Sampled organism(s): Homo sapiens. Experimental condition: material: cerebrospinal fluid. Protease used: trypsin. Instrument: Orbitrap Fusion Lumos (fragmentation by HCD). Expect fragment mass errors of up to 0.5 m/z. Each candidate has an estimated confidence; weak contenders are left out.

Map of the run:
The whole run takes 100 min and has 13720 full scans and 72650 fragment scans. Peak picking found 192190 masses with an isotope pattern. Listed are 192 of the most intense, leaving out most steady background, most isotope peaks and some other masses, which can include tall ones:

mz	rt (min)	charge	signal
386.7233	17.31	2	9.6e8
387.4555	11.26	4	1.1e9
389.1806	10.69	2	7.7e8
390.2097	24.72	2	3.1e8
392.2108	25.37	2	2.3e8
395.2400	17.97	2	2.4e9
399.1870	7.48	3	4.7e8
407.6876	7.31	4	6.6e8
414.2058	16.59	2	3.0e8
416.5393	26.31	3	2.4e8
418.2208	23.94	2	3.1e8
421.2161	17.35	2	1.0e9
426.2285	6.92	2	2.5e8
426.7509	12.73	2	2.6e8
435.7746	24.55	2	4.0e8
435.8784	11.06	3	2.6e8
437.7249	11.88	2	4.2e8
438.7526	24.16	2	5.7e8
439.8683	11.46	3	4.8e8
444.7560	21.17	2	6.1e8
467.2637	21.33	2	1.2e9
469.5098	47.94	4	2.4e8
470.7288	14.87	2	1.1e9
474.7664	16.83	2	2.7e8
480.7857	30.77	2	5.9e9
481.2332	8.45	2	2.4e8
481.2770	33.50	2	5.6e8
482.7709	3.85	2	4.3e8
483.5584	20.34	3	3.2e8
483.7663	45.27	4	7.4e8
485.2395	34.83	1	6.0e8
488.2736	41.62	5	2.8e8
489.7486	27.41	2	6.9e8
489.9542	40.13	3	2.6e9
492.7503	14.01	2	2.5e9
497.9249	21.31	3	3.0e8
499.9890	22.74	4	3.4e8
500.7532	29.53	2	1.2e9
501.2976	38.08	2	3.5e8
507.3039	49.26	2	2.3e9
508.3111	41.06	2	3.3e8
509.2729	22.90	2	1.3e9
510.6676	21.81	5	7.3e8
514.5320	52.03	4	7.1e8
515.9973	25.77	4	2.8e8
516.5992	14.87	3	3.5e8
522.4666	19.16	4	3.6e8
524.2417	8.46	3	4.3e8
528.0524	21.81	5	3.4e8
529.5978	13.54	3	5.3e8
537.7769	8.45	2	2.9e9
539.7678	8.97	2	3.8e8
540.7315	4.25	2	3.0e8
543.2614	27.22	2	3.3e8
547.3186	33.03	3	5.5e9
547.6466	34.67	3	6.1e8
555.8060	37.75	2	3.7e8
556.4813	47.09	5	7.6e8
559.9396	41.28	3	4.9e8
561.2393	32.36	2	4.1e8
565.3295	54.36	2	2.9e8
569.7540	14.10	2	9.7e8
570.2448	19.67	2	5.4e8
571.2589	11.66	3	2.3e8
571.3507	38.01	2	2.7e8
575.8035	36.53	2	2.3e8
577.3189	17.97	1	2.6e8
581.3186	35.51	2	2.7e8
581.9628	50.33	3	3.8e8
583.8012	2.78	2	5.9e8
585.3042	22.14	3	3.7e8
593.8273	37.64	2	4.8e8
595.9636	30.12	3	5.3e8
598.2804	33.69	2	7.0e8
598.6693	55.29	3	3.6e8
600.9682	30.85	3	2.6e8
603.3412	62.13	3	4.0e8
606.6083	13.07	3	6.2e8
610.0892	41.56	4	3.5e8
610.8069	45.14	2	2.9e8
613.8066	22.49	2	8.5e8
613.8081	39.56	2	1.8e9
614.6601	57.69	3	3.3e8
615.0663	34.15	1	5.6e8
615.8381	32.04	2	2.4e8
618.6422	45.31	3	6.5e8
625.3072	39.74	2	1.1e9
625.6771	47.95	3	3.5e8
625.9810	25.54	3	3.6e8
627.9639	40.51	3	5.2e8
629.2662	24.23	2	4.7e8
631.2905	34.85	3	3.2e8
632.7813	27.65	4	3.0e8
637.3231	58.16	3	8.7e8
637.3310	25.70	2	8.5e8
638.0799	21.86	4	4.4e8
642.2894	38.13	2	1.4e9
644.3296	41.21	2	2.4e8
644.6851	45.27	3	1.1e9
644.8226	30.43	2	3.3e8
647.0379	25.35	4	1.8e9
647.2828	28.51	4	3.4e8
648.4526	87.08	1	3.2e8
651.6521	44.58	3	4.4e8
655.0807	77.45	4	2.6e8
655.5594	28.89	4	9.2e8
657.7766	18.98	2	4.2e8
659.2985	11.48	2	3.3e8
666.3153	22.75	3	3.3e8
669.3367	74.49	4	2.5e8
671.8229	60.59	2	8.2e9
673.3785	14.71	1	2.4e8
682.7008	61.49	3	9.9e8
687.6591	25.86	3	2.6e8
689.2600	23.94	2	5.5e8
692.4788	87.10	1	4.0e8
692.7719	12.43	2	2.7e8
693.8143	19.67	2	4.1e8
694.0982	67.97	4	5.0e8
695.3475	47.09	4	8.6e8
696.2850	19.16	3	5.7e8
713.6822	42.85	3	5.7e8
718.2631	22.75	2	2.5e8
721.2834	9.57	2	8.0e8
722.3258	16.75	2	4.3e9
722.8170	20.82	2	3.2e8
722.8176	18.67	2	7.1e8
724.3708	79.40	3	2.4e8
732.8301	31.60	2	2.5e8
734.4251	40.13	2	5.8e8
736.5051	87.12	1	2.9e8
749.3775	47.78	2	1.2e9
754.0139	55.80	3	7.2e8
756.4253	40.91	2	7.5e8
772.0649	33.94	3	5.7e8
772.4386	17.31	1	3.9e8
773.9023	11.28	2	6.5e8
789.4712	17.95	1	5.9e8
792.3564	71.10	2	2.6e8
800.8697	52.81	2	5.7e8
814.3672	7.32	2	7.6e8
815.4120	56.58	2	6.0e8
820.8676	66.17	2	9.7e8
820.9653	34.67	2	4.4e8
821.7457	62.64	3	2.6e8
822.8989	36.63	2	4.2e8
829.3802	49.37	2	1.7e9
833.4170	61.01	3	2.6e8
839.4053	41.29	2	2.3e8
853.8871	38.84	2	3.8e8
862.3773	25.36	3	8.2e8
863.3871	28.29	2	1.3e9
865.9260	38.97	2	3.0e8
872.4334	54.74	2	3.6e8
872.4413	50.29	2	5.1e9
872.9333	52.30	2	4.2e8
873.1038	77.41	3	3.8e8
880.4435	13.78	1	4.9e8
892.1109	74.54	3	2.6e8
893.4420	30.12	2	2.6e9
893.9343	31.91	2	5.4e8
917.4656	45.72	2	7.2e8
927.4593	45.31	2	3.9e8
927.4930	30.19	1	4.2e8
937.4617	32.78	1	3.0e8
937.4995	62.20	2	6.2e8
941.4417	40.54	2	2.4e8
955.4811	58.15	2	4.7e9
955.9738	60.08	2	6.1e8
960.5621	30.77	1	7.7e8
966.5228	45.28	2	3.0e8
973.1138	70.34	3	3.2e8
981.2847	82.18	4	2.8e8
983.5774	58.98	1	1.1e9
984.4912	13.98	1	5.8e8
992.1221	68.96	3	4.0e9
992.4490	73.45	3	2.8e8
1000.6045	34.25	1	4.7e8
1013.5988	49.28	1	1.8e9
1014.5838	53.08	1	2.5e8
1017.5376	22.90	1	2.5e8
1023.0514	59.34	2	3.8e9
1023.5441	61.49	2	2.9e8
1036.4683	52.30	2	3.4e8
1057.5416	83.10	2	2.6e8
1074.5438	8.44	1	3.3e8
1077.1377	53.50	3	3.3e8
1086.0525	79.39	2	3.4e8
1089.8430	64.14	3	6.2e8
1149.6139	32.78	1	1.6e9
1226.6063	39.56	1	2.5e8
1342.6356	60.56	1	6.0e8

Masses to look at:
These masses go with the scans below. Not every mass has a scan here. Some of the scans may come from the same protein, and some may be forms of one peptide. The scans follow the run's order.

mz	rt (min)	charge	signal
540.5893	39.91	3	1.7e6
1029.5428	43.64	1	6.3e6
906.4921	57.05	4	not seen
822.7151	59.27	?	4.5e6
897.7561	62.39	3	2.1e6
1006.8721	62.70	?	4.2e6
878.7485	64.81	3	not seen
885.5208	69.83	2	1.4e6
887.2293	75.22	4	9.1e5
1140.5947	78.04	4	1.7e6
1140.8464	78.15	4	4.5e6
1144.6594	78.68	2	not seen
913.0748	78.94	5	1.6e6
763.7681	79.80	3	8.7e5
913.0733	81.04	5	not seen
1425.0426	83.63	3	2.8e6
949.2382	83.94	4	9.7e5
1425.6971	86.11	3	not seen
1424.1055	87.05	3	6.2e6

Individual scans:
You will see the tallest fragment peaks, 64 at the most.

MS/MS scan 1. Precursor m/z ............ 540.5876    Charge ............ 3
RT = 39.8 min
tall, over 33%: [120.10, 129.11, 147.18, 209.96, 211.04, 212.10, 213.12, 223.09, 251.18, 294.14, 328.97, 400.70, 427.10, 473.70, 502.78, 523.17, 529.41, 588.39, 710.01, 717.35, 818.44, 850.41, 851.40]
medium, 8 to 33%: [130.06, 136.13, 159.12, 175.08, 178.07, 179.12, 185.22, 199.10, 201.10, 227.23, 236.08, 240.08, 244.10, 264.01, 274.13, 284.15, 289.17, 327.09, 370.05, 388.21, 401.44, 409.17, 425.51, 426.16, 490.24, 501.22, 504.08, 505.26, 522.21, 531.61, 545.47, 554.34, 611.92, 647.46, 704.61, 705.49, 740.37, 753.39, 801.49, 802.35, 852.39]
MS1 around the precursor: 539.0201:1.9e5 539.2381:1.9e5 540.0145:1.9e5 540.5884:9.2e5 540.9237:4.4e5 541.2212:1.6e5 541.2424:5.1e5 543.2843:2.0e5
First choice: SLRSDDTAVYYCAR
Conf.: 0.65
Could also be: something else 0.35
Protein: Immunoglobulin heavy variable 1-18 (IGHV1-18, A0A0C4DH31), if the peptide is right
Peak labels:
* 175.08 = y1
* 531.61 = y9^2+
* 201.10 = b2
* 388.21 = b7^2+
* 426.16 = b4-H2O
* 473.70 = y8^2+ or b9^2+
* 136.13 = imm Y

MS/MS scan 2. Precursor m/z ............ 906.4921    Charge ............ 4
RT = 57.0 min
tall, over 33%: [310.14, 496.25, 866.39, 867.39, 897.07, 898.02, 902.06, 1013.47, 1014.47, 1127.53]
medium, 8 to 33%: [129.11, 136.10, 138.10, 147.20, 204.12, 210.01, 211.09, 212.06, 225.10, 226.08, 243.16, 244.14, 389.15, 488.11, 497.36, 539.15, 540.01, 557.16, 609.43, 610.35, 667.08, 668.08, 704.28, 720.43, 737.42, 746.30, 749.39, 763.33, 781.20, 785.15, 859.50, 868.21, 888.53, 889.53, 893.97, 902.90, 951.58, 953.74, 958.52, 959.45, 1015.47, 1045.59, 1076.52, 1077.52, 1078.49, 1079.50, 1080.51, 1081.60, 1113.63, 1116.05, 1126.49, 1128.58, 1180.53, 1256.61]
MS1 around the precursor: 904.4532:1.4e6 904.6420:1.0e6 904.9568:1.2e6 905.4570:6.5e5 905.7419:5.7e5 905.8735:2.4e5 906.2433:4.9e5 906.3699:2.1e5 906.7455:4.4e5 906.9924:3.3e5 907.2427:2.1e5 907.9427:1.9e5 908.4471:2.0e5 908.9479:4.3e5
First choice: none found

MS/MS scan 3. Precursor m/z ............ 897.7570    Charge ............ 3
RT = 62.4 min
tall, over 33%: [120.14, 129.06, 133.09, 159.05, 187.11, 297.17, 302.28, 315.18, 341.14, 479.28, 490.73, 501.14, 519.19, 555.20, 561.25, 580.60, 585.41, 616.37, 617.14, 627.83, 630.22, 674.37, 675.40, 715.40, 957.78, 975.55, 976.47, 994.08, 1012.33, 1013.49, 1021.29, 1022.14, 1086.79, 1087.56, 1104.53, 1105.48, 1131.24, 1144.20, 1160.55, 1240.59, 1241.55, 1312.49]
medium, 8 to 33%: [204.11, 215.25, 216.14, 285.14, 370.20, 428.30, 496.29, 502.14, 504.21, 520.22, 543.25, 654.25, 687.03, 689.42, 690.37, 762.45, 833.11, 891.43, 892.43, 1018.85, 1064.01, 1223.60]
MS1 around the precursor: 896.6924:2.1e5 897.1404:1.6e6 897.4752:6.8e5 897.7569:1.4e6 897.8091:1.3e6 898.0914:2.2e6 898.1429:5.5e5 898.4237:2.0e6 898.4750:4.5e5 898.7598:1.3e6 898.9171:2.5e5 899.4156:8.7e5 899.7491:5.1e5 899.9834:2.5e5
First choice: TGC[Carbamidomethyl]SLMGASVDSTLAFNTYVHFQGK
Conf.: 0.90
Protein: Angiotensinogen (AGT, P01019)
Peak labels:
* 204.11 = y2
* 479.28 = y4
* 616.37 = y5
* 715.40 = y6
* 1240.59 = y10
* 957.78 = y17^2+
* 159.05 = b2
* 519.19 = b5
* 129.06 = y1-H2O
* 120.14 = imm F
* 1241.55 = y10 13C

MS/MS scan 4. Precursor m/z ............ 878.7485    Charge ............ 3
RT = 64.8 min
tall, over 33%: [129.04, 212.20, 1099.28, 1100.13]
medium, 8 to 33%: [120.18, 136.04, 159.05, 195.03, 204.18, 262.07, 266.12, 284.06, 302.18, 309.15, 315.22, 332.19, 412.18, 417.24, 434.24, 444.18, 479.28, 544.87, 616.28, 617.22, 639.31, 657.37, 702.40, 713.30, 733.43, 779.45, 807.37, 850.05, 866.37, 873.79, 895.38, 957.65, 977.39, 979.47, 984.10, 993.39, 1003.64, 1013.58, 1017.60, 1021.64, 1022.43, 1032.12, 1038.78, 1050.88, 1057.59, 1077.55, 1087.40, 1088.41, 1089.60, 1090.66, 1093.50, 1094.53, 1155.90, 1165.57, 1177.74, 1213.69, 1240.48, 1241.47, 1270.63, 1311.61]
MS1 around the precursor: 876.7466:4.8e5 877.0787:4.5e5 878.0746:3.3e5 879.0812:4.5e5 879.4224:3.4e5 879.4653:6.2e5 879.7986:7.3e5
Against scan 3, this peptide measures about 57.03 Da lighter. Recurring here: scan 3's b2, y2, y4, y5, y10 and y17^2+.
First choice: TGCSLMGASVDSTLAFNTYVHFQGK
Conf.: 0.99
Protein: Angiotensinogen (AGT, P01019)
Peak labels:
* 204.18 = y2
* 332.19 = y3
* 479.28 = y4
* 616.28 = y5
* 979.47 = y8
* 1093.50 = y9
* 1240.48 = y10
* 1311.61 = y11
* 713.30 = y12^2+
* 807.37 = y14^2+
* 957.65 = y17^2+
* 993.39 = y18^2+
* 1021.64 = y19^2+
* 1087.40 = y20^2+
* 159.05 = b2
* 262.07 = b3
* 129.04 = y1-H2O
* 315.22 = y3-NH3
* 444.18 = b5-H2O
* 120.18 = imm F
* 136.04 = imm Y
* 617.22 = y5 13C
* 1241.47 = y10 13C

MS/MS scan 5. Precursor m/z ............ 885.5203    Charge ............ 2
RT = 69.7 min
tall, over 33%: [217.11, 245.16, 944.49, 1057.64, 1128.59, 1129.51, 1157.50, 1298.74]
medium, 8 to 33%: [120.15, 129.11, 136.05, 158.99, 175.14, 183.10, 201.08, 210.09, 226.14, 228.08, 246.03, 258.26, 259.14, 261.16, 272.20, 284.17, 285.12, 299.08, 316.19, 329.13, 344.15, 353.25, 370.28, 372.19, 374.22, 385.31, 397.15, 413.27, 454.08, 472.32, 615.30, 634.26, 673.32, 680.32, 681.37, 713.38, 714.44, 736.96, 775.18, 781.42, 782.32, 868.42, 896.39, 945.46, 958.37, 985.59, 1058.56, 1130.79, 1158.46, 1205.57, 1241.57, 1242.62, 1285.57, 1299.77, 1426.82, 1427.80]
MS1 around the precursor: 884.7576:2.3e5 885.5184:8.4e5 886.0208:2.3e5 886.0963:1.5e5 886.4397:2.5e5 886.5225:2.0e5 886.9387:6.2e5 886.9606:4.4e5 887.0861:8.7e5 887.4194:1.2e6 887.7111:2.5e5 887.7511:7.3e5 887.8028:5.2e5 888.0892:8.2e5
First choice: PFVQGLALYTPVVLPR
Conf.: 0.99
Protein: Angiotensinogen (AGT, P01019)
Peak labels:
* 175.14 = y1
* 272.20 = y2
* 385.31 = y3
* 680.32 = y6
* 781.42 = y7
* 944.49 = y8
* 1057.64 = y9
* 1128.59 = y10
* 1298.74 = y12
* 1426.82 = y13
* 245.16 = b2
* 344.15 = b3
* 472.32 = b4
* 713.38 = b7
* 217.11 = a2
* 316.19 = a3
* 120.15 = imm F
* 136.05 = imm Y
* 681.37 = y6 13C
* 782.32 = y7 13C
* 945.46 = y8 13C
* 1058.56 = y9 13C
* 1129.51 = y10 13C
* 1299.77 = y12 13C
* 1427.80 = y13 13C

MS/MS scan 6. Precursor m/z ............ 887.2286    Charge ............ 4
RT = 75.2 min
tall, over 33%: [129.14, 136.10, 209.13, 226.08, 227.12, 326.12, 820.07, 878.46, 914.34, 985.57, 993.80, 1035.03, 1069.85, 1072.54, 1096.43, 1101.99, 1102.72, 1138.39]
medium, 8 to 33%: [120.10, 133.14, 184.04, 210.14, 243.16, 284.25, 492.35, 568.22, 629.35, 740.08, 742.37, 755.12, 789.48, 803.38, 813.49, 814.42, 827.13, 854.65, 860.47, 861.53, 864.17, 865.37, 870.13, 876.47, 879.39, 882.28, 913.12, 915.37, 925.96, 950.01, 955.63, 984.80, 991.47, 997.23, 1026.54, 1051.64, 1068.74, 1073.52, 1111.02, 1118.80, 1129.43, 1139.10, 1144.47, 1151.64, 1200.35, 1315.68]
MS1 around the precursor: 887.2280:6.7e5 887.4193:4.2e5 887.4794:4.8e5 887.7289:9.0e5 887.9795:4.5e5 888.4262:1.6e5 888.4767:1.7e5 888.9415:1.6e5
First choice: NKPEVLEVTLNRPFLFAVYDQSATALHFLGR
Conf.: 0.99
Protein: Angiotensinogen (AGT, P01019)
Peak labels:
* 492.35 = y4
* 629.35 = y5
* 742.37 = y6
* 813.49 = y7
* 914.34 = y8
* 985.57 = y9
* 1072.54 = y10
* 1200.35 = y11
* 1315.68 = y12
* 740.08 = y13^2+
* 789.48 = y14^2+
* 913.12 = y24^3+
* 993.80 = y26^3+
* 1069.85 = y28^3+
* 1101.99 = y29^3+
* 243.16 = b2
* 568.22 = b5
* 876.47 = b15^2+
* 984.80 = b17^2+
* 1035.03 = b18^2+
* 854.65 = b22^3+
* 878.46 = b23^3+
* 226.08 = b2-NH3 or b4-H2O^2+
* 950.01 = b16^2+ or y25-H2O^3+
* 120.10 = imm F
* 136.10 = imm Y
* 814.42 = y7 13C
* 915.37 = y8 13C
* 1073.52 = y10 13C

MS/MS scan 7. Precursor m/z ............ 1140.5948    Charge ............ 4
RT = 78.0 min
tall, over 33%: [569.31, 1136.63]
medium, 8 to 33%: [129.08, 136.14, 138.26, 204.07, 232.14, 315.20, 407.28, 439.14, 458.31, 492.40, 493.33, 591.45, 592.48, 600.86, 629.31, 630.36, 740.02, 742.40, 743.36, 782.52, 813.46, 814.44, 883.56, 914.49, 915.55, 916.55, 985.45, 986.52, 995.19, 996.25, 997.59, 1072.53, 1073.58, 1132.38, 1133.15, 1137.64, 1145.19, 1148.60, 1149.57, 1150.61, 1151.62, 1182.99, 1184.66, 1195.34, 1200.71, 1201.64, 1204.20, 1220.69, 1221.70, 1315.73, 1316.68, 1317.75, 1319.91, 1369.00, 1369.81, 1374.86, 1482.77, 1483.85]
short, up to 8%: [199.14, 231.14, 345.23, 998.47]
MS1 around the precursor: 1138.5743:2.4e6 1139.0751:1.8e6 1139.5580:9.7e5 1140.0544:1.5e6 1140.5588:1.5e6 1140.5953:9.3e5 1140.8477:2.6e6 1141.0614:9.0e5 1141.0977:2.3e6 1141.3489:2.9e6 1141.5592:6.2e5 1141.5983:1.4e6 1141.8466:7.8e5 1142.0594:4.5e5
Compared with scan 6, this peptide measures about 1013.46 Da heavier. Shared peaks include that scan's y6, y7, y8, y9, y10, y11, y12 and y13^2+.
First choice: EPTESTQQLNKPEVLEVTLNRPFLFAVYDQSATALHFLGR
Conf.: 0.90
Protein: Angiotensinogen (AGT, P01019)
Peak labels:
* 232.14 = y2
* 345.23 = y3
* 492.40 = y4
* 629.31 = y5
* 315.20 = y5^2+
* 742.40 = y6
* 813.46 = y7
* 407.28 = y7^2+
* 914.49 = y8
* 985.45 = y9
* 1072.53 = y10
* 1200.71 = y11
* 600.86 = y11^2+
* 1315.73 = y12
* 740.02 = y13^2+
* 1204.20 = b21^2+
* 439.14 = b4-H2O
* 199.14 = a2
* 1482.77 = b13 or b26-H2O^2+
* 136.14 = imm Y
* 915.55 = y8 13C
* 986.52 = y9 13C
* 1073.58 = y10 13C
* 1201.64 = y11 13C

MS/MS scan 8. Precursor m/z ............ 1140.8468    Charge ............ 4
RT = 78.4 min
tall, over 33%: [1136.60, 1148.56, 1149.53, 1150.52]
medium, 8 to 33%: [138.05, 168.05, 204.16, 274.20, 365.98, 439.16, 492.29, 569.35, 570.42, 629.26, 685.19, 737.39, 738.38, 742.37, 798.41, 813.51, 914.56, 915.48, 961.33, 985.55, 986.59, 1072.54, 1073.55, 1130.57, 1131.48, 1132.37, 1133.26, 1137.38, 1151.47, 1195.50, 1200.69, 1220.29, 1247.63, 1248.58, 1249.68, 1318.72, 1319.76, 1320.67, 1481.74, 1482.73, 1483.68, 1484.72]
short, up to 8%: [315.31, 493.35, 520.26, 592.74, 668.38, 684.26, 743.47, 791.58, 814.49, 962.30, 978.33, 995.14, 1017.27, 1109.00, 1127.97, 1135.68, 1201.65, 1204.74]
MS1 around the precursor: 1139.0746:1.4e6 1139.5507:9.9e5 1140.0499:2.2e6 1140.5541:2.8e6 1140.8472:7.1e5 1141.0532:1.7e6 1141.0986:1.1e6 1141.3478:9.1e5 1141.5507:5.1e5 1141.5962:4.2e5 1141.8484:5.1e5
First choice: EPTESTQQLNKPEVLEVTLNRPFLFAVYDQSATALHFLGR at M+1
Conf.: 0.70
Could also be: EPTESTQQLNKPEVLEVTLN[Deamidated]RPFLFAVYDQSATALHFLGR 0.10; something else 0.20
Protein: Angiotensinogen (AGT, P01019), if the peptide is right
Peak labels under the best match:
* 492.29 = y4
* 629.26 = y5
* 315.31 = y5^2+
* 742.37 = y6
* 813.51 = y7
* 914.56 = y8
* 985.55 = y9
* 1072.54 = y10
* 1200.69 = y11
* 1220.29 = y32^3+
* 1482.73 = b13
* 791.58 = b14^2+
* 995.14 = b26^3+
* 439.16 = b4-H2O
* 743.47 = y6 13C
* 915.48 = y8 13C
* 986.59 = y9 13C
* 1073.55 = y10 13C
* 1201.65 = y11 13C

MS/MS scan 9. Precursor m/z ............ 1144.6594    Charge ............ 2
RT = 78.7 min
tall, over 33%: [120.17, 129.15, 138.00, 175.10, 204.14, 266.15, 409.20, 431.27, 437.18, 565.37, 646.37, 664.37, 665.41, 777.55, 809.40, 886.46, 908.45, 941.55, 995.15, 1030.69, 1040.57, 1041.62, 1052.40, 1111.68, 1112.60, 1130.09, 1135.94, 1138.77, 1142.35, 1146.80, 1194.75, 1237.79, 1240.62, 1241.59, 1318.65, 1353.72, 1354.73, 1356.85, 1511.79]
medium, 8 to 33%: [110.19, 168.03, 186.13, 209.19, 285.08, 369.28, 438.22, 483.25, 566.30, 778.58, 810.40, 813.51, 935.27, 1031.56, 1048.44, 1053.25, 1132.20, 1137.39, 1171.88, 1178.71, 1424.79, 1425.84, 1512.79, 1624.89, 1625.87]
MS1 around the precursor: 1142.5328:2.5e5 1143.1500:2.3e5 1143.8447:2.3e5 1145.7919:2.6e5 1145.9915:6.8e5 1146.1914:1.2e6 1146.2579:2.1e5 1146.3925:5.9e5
First choice: LDAHKVLSALQ[Deamidated]AVQGLLVAQGR
Conf.: 0.85
Could also be: LDAHKVLSALQAVQ[Deamidated]GLLVAQGR 0.10
Protein: Angiotensinogen (AGT, P01019)
Peak labels under the best match:
* 175.10 = y1
* 431.27 = y4
* 813.51 = y8
* 941.55 = y9
* 1040.57 = y10
* 1111.68 = y11
* 1240.62 = y12
* 1353.72 = y13
* 1424.79 = y14
* 1511.79 = y15
* 1624.89 = y16
* 995.15 = y19^2+
* 437.18 = b4
* 565.37 = b5
* 664.37 = b6
* 777.55 = b7
* 646.37 = b6-H2O
* 409.20 = a4
* 1030.69 = y20^2+ or b10-H2O
* 1135.94 = precursor-H2O^2+
* 110.19 = imm H
* 566.30 = b5 13C
* 665.41 = b6 13C
* 778.58 = b7 13C
* 1112.60 = y11 13C
* 1425.84 = y14 13C
* 1512.79 = y15 13C
* 1625.87 = y16 13C

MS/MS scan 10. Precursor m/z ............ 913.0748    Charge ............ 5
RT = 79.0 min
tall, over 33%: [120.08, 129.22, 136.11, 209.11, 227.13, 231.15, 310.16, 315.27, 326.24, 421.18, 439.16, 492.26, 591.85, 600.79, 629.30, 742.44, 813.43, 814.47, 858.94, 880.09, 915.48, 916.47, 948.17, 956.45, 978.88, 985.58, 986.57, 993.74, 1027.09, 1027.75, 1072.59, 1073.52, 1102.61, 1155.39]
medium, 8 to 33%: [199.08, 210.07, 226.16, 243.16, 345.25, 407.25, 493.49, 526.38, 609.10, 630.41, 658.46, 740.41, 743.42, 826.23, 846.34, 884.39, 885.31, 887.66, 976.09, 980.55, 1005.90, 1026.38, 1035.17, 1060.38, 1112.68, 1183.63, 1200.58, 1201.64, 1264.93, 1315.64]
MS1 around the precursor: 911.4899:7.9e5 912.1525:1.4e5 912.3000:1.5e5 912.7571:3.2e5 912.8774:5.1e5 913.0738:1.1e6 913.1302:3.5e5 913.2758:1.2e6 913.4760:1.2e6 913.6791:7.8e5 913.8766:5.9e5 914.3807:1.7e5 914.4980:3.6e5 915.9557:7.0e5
First choice: EPTESTQQLNKPEVLEVTLN[Deamidated]RPFLFAVYDQSATALHFLGR at M+1
Conf.: 0.45
Could also be: EPTESTQ[Deamidated]QLNKPEVLEVTLNRPFLFAVYDQSATALHFLGR at M+1 0.35; something else 0.20
Protein: Angiotensinogen (AGT, P01019), if the peptide is right
Peak labels under the best match:
* 345.25 = y3
* 492.26 = y4
* 629.30 = y5
* 315.27 = y5^2+
* 742.44 = y6
* 813.43 = y7
* 407.25 = y7^2+
* 985.58 = y9
* 1072.59 = y10
* 1200.58 = y11
* 600.79 = y11^2+
* 1315.64 = y12
* 658.46 = y12^2+
* 1155.39 = y20^2+
* 956.45 = y25^3+
* 1027.09 = y27^3+
* 227.13 = b2
* 1183.63 = y11-NH3
* 209.11 = b2-H2O
* 310.16 = b3-H2O
* 439.16 = b4-H2O
* 884.39 = b8-NH3
* 199.08 = a2
* 120.08 = imm F
* 136.11 = imm Y
* 630.41 = y5 13C
* 743.42 = y6 13C
* 986.57 = y9 13C
* 1073.52 = y10 13C
* 1201.64 = y11 13C

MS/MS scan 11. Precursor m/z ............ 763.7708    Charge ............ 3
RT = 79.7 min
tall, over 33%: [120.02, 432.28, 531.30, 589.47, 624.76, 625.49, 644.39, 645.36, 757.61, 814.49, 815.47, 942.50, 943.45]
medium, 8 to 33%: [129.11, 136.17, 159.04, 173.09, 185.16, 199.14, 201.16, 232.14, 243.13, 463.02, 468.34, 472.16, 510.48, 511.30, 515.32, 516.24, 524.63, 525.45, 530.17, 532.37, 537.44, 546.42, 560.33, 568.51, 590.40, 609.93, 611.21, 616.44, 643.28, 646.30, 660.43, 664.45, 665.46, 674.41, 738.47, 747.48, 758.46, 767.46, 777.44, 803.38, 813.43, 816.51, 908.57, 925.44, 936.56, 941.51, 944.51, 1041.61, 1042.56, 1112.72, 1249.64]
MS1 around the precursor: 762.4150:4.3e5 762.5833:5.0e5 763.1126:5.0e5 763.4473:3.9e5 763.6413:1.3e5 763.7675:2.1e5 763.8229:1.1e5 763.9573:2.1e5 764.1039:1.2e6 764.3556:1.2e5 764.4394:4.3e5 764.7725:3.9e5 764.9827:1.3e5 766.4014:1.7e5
First choice: LDAHKVLSALQ[Deamidated]AVQGLLVAQ[Deamidated]GR
Conf.: 0.85
Could also be: something else 0.15
Protein: Angiotensinogen (AGT, P01019)
Peak labels:
* 232.14 = y2
* 432.28 = y4
* 531.30 = y5
* 644.39 = y6
* 814.49 = y8
* 942.50 = y9
* 1041.61 = y10
* 1112.72 = y11
* 813.43 = y16^2+
* 664.45 = b6
* 777.44 = b7
* 468.34 = b9^2+
* 589.47 = b11^2+
* 624.76 = b12^2+
* 674.41 = b13^2+
* 738.47 = b14^2+
* 201.16 = a2
* 532.37 = y5 13C
* 665.46 = b6 13C

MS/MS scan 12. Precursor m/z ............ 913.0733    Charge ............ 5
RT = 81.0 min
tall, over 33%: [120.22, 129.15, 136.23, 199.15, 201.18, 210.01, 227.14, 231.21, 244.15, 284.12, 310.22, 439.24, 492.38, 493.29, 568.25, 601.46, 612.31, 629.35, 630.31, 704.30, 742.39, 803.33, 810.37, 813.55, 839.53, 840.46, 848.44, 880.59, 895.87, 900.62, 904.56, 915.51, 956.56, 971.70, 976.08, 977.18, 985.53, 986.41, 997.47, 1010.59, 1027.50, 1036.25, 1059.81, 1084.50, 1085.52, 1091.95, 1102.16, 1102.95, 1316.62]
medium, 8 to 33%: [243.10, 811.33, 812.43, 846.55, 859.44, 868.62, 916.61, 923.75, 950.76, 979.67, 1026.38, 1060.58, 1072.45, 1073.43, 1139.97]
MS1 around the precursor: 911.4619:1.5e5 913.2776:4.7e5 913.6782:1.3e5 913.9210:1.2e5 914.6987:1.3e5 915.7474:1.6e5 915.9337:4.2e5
First choice: EPTESTQQLNKPEVLEVTLNRPFLFAVYDQ[Deamidated]SATALHFLGR at M+1
Conf.: 0.65
Could also be: EPTESTQQ[Deamidated]LNKPEVLEVTLNRPFLFAVYDQ[Deamidated]SATALHFLGR 0.05; EPTESTQ[Deamidated]QLNKPEVLEVTLNRPFLFAVYDQ[Deamidated]SATALHFLGR 0.05; EPTESTQ[Deamidated]QLNKPEVLEVTLNRPFLFAVYDQSATALHFLGR at M+1 0.05; something else 0.20
Protein: Angiotensinogen (AGT, P01019), if the peptide is right
Peak labels under the best match:
* 492.38 = y4
* 629.35 = y5
* 742.39 = y6
* 813.55 = y7
* 985.53 = y9
* 1072.45 = y10
* 1316.62 = y12
* 227.14 = b2
* 199.15 = a2
* 120.22 = imm F
* 630.31 = y5 13C
* 986.41 = y9 13C

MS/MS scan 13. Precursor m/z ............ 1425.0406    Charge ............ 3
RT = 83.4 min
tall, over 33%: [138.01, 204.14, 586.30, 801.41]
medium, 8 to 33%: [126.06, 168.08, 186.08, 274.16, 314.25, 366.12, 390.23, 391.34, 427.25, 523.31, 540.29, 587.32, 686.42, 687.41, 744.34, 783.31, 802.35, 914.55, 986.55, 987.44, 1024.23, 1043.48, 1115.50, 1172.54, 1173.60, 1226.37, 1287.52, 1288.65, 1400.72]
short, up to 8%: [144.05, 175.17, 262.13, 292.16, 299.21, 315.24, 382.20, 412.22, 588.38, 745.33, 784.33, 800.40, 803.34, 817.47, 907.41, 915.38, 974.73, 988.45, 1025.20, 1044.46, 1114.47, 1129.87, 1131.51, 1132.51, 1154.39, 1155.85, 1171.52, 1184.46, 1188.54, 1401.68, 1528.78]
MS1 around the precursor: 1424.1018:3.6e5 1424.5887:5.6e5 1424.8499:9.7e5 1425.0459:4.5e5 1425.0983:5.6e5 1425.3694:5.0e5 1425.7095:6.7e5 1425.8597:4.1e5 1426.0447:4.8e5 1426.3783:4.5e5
First choice: QGQIIYNWQGAQSTQDEVAASAILTAQLDEELGGTPVQSR
Conf.: 0.99
Protein: Gelsolin (GSN, P06396)
Peak labels:
* 175.17 = y1
* 262.13 = y2
* 390.23 = y3
* 586.30 = y5
* 687.41 = y6
* 744.34 = y7
* 801.41 = y8
* 914.55 = y9
* 1172.54 = y11
* 1287.52 = y12
* 1400.72 = y13
* 1528.78 = y14
* 907.41 = y17^2+
* 186.08 = b2
* 314.25 = b3
* 427.25 = b4
* 540.29 = b5
* 817.47 = b7
* 1131.51 = b9
* 1188.54 = b10
* 1024.23 = b18^2+
* 783.31 = y8-H2O
* 168.08 = b2-H2O
* 523.31 = b5-NH3
* 686.42 = b6-NH3
* 986.55 = b8-NH3
* 1171.52 = b10-NH3
* 1043.48 = y10 or y20^2+
* 587.32 = y5 13C
* 745.33 = y7 13C
* 802.35 = y8 13C
* 915.38 = y9 13C
* 987.44 = b8-NH3 13C
* 1132.51 = b9 13C
* 1173.60 = y11 13C
* 1401.68 = y13 13C

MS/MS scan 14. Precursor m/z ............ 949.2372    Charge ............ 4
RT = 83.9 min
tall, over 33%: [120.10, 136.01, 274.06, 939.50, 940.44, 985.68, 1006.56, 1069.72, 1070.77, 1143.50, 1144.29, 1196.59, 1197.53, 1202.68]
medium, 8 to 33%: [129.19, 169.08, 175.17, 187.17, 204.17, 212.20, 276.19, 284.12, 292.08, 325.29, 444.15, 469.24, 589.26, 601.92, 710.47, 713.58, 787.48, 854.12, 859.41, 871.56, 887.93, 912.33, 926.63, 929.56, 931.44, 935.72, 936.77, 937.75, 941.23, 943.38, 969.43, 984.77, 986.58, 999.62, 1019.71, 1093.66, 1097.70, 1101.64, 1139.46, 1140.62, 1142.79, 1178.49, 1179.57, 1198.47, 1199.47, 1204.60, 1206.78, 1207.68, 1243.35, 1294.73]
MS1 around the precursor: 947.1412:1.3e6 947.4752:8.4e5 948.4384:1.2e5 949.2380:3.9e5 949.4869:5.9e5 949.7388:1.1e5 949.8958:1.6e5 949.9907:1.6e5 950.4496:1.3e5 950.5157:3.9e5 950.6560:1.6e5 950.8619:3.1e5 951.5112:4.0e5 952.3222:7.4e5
First choice: YSLTYIYTGLSKHVEDVPAFQALGSLNDLQFFR at M+1
Conf.: 0.85
Could also be: something else 0.15
Protein: Zinc-alpha-2-glycoprotein (AZGP1, P25311)
Peak labels:
* 175.17 = y1
* 469.24 = y3
* 710.47 = y5
* 939.50 = y7
* 1139.46 = y9
* 1196.59 = y10
* 912.33 = y16^2+
* 1019.71 = y18^2+
* 985.68 = b17^2+
* 1069.72 = b19^2+
* 1143.50 = b20^2+
* 1179.57 = y10-NH3
* 120.10 = imm F
* 136.01 = imm Y
* 1197.53 = y10 13C

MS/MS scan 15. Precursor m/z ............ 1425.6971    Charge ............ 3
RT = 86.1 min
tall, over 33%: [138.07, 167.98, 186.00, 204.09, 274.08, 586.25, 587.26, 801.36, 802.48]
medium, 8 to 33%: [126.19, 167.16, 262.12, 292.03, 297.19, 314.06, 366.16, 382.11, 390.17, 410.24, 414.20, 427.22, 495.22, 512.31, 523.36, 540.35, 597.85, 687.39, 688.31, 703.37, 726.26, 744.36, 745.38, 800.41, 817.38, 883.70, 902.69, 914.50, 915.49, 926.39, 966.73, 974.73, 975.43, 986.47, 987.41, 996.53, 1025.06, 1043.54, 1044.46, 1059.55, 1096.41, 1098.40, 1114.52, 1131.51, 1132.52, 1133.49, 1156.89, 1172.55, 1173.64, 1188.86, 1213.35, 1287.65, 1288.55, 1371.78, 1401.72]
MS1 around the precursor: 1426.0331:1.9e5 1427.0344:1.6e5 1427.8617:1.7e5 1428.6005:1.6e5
First choice: QGQIIYNWQ[Deamidated]GAQSTQDEVAASAILTAQLDEELGGTPVQ[Deamidated]SR
Conf.: 0.30
Could also be: QGQIIYNWQGAQSTQDEVAASAILTAQLDEELGGTPVQ[Deamidated]SR at M+1 0.20; QGQIIYN[Deamidated]WQGAQSTQDEVAASAILTAQLDEELGGTPVQ[Deamidated]SR 0.10; QGQIIYNWQGAQ[Deamidated]STQDEVAASAILTAQLDEELGGTPVQ[Deamidated]SR 0.05; something else 0.35
Protein: Gelsolin (GSN, P06396), if the peptide is right
Peak labels under the best match:
* 262.12 = y2
* 587.26 = y5
* 688.31 = y6
* 745.38 = y7
* 915.49 = y9
* 1044.46 = y10
* 1288.55 = y12
* 1401.72 = y13
* 801.36 = y15^2+
* 1043.54 = y20^2+
* 186.00 = b2
* 314.06 = b3
* 427.22 = b4
* 540.35 = b5
* 703.37 = b6
* 817.38 = b7
* 1132.52 = b9
* 1287.65 = b24^2+
* 167.98 = b2-H2O
* 297.19 = b3-NH3
* 410.24 = b4-NH3
* 800.41 = b7-NH3
* 986.47 = b8-NH3
* 1172.55 = b10-NH3
* 512.31 = a5
* 1114.52 = y22^2+ or b9-H2O
* 987.41 = b8-NH3 13C
* 1133.49 = b9 13C

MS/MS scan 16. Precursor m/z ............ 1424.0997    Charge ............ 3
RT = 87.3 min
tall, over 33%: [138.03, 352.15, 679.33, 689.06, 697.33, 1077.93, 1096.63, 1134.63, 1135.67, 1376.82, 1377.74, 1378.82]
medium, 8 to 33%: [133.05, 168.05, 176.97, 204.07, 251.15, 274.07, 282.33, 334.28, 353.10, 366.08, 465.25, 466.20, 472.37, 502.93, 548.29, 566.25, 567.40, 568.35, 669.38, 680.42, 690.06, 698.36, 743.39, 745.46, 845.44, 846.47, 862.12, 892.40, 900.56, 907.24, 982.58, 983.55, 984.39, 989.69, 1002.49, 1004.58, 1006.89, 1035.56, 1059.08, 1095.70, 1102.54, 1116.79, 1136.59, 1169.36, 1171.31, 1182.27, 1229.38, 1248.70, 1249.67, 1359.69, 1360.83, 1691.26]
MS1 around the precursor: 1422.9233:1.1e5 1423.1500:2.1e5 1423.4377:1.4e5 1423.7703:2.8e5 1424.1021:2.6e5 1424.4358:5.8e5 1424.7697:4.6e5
First choice: TIHLTMPQ[Deamidated]LVLQGSYDLQDLLAQAELPAILHTELNLQ[Deamidated]K
Conf.: 0.25
Could also be: TIHLTMPQLVLQ[Deamidated]GSYDLQDLLAQAELPAILHTELNLQ[Deamidated]K 0.20; TIHLTMPQLVLQGSYDLQDLLAQAELPAILHTELN[Deamidated]LQK at M+1 0.15; TIHLTMPQ[Deamidated]LVLQGSYDLQDLLAQAELPAILHTELN[Deamidated]LQK 0.05; something else 0.35
Protein: Angiotensinogen (AGT, P01019), if the peptide is right
Peak labels under the best match:
* 745.46 = y6
* 846.47 = y7
* 1096.63 = y9
* 1377.74 = y12
* 1059.08 = y19^2+
* 352.15 = b3
* 465.25 = b4
* 566.25 = b5
* 697.33 = b6
* 1248.70 = b11
* 1376.82 = b12
* 689.06 = b12^2+
* 1077.93 = b19^2+
* 1134.63 = b20^2+
* 1171.31 = y21-H2O^2+
* 548.29 = b5-H2O
* 679.33 = b6-H2O
* 1182.27 = b21-H2O^2+
* 669.38 = a6
* 1359.69 = b12-NH3 or y12-H2O
* 698.36 = b6 13C
* 1249.67 = b11 13C
* 1378.82 = y12 13C

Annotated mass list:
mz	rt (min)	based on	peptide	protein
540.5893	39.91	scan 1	SLRSDDTAVYYCAR (uncertain)	IGHV1-18, if the peptide is right
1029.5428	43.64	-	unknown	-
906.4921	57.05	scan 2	unknown	-
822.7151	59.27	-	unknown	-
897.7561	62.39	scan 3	TGC[Carbamidomethyl]SLMGASVDSTLAFNTYVHFQGK	AGT
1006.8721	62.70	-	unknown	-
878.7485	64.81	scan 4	TGCSLMGASVDSTLAFNTYVHFQGK	AGT
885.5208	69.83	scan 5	PFVQGLALYTPVVLPR	AGT
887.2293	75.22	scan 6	NKPEVLEVTLNRPFLFAVYDQSATALHFLGR	AGT
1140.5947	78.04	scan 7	EPTESTQQLNKPEVLEVTLNRPFLFAVYDQSATALHFLGR	AGT
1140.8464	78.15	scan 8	EPTESTQQLNKPEVLEVTLNRPFLFAVYDQSATALHFLGR at M+1 (uncertain)	AGT, if the peptide is right
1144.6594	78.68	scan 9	LDAHKVLSALQ[Deamidated]AVQGLLVAQGR (site uncertain)	AGT
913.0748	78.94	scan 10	EPTESTQQLNKPEVLEVTLN[Deamidated]RPFLFAVYDQSATALHFLGR at M+1 (only a guess)	AGT, if the peptide is right
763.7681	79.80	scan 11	LDAHKVLSALQ[Deamidated]AVQGLLVAQ[Deamidated]GR	AGT
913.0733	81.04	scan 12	EPTESTQQLNKPEVLEVTLNRPFLFAVYDQ[Deamidated]SATALHFLGR at M+1 (uncertain)	AGT, if the peptide is right
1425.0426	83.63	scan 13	QGQIIYNWQGAQSTQDEVAASAILTAQLDEELGGTPVQSR	GSN
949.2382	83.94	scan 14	YSLTYIYTGLSKHVEDVPAFQALGSLNDLQFFR at M+1	AZGP1
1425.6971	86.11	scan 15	QGQIIYNWQ[Deamidated]GAQSTQDEVAASAILTAQLDEELGGTPVQ[Deamidated]SR (only a guess)	GSN, if the peptide is right
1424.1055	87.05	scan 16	TIHLTMPQ[Deamidated]LVLQGSYDLQDLLAQAELPAILHTELNLQ[Deamidated]K (only a guess)	AGT, if the peptide is right

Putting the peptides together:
- Scans 3, 4, 5, 6, 7, 9 and 11: 5 peptides of Angiotensinogen (AGT, P01019). These scans cover residues 166-187, 213-228, 254-278 and 429-468 of its 476 residues. Scans 8, 10, 12 and 16 may belong here too.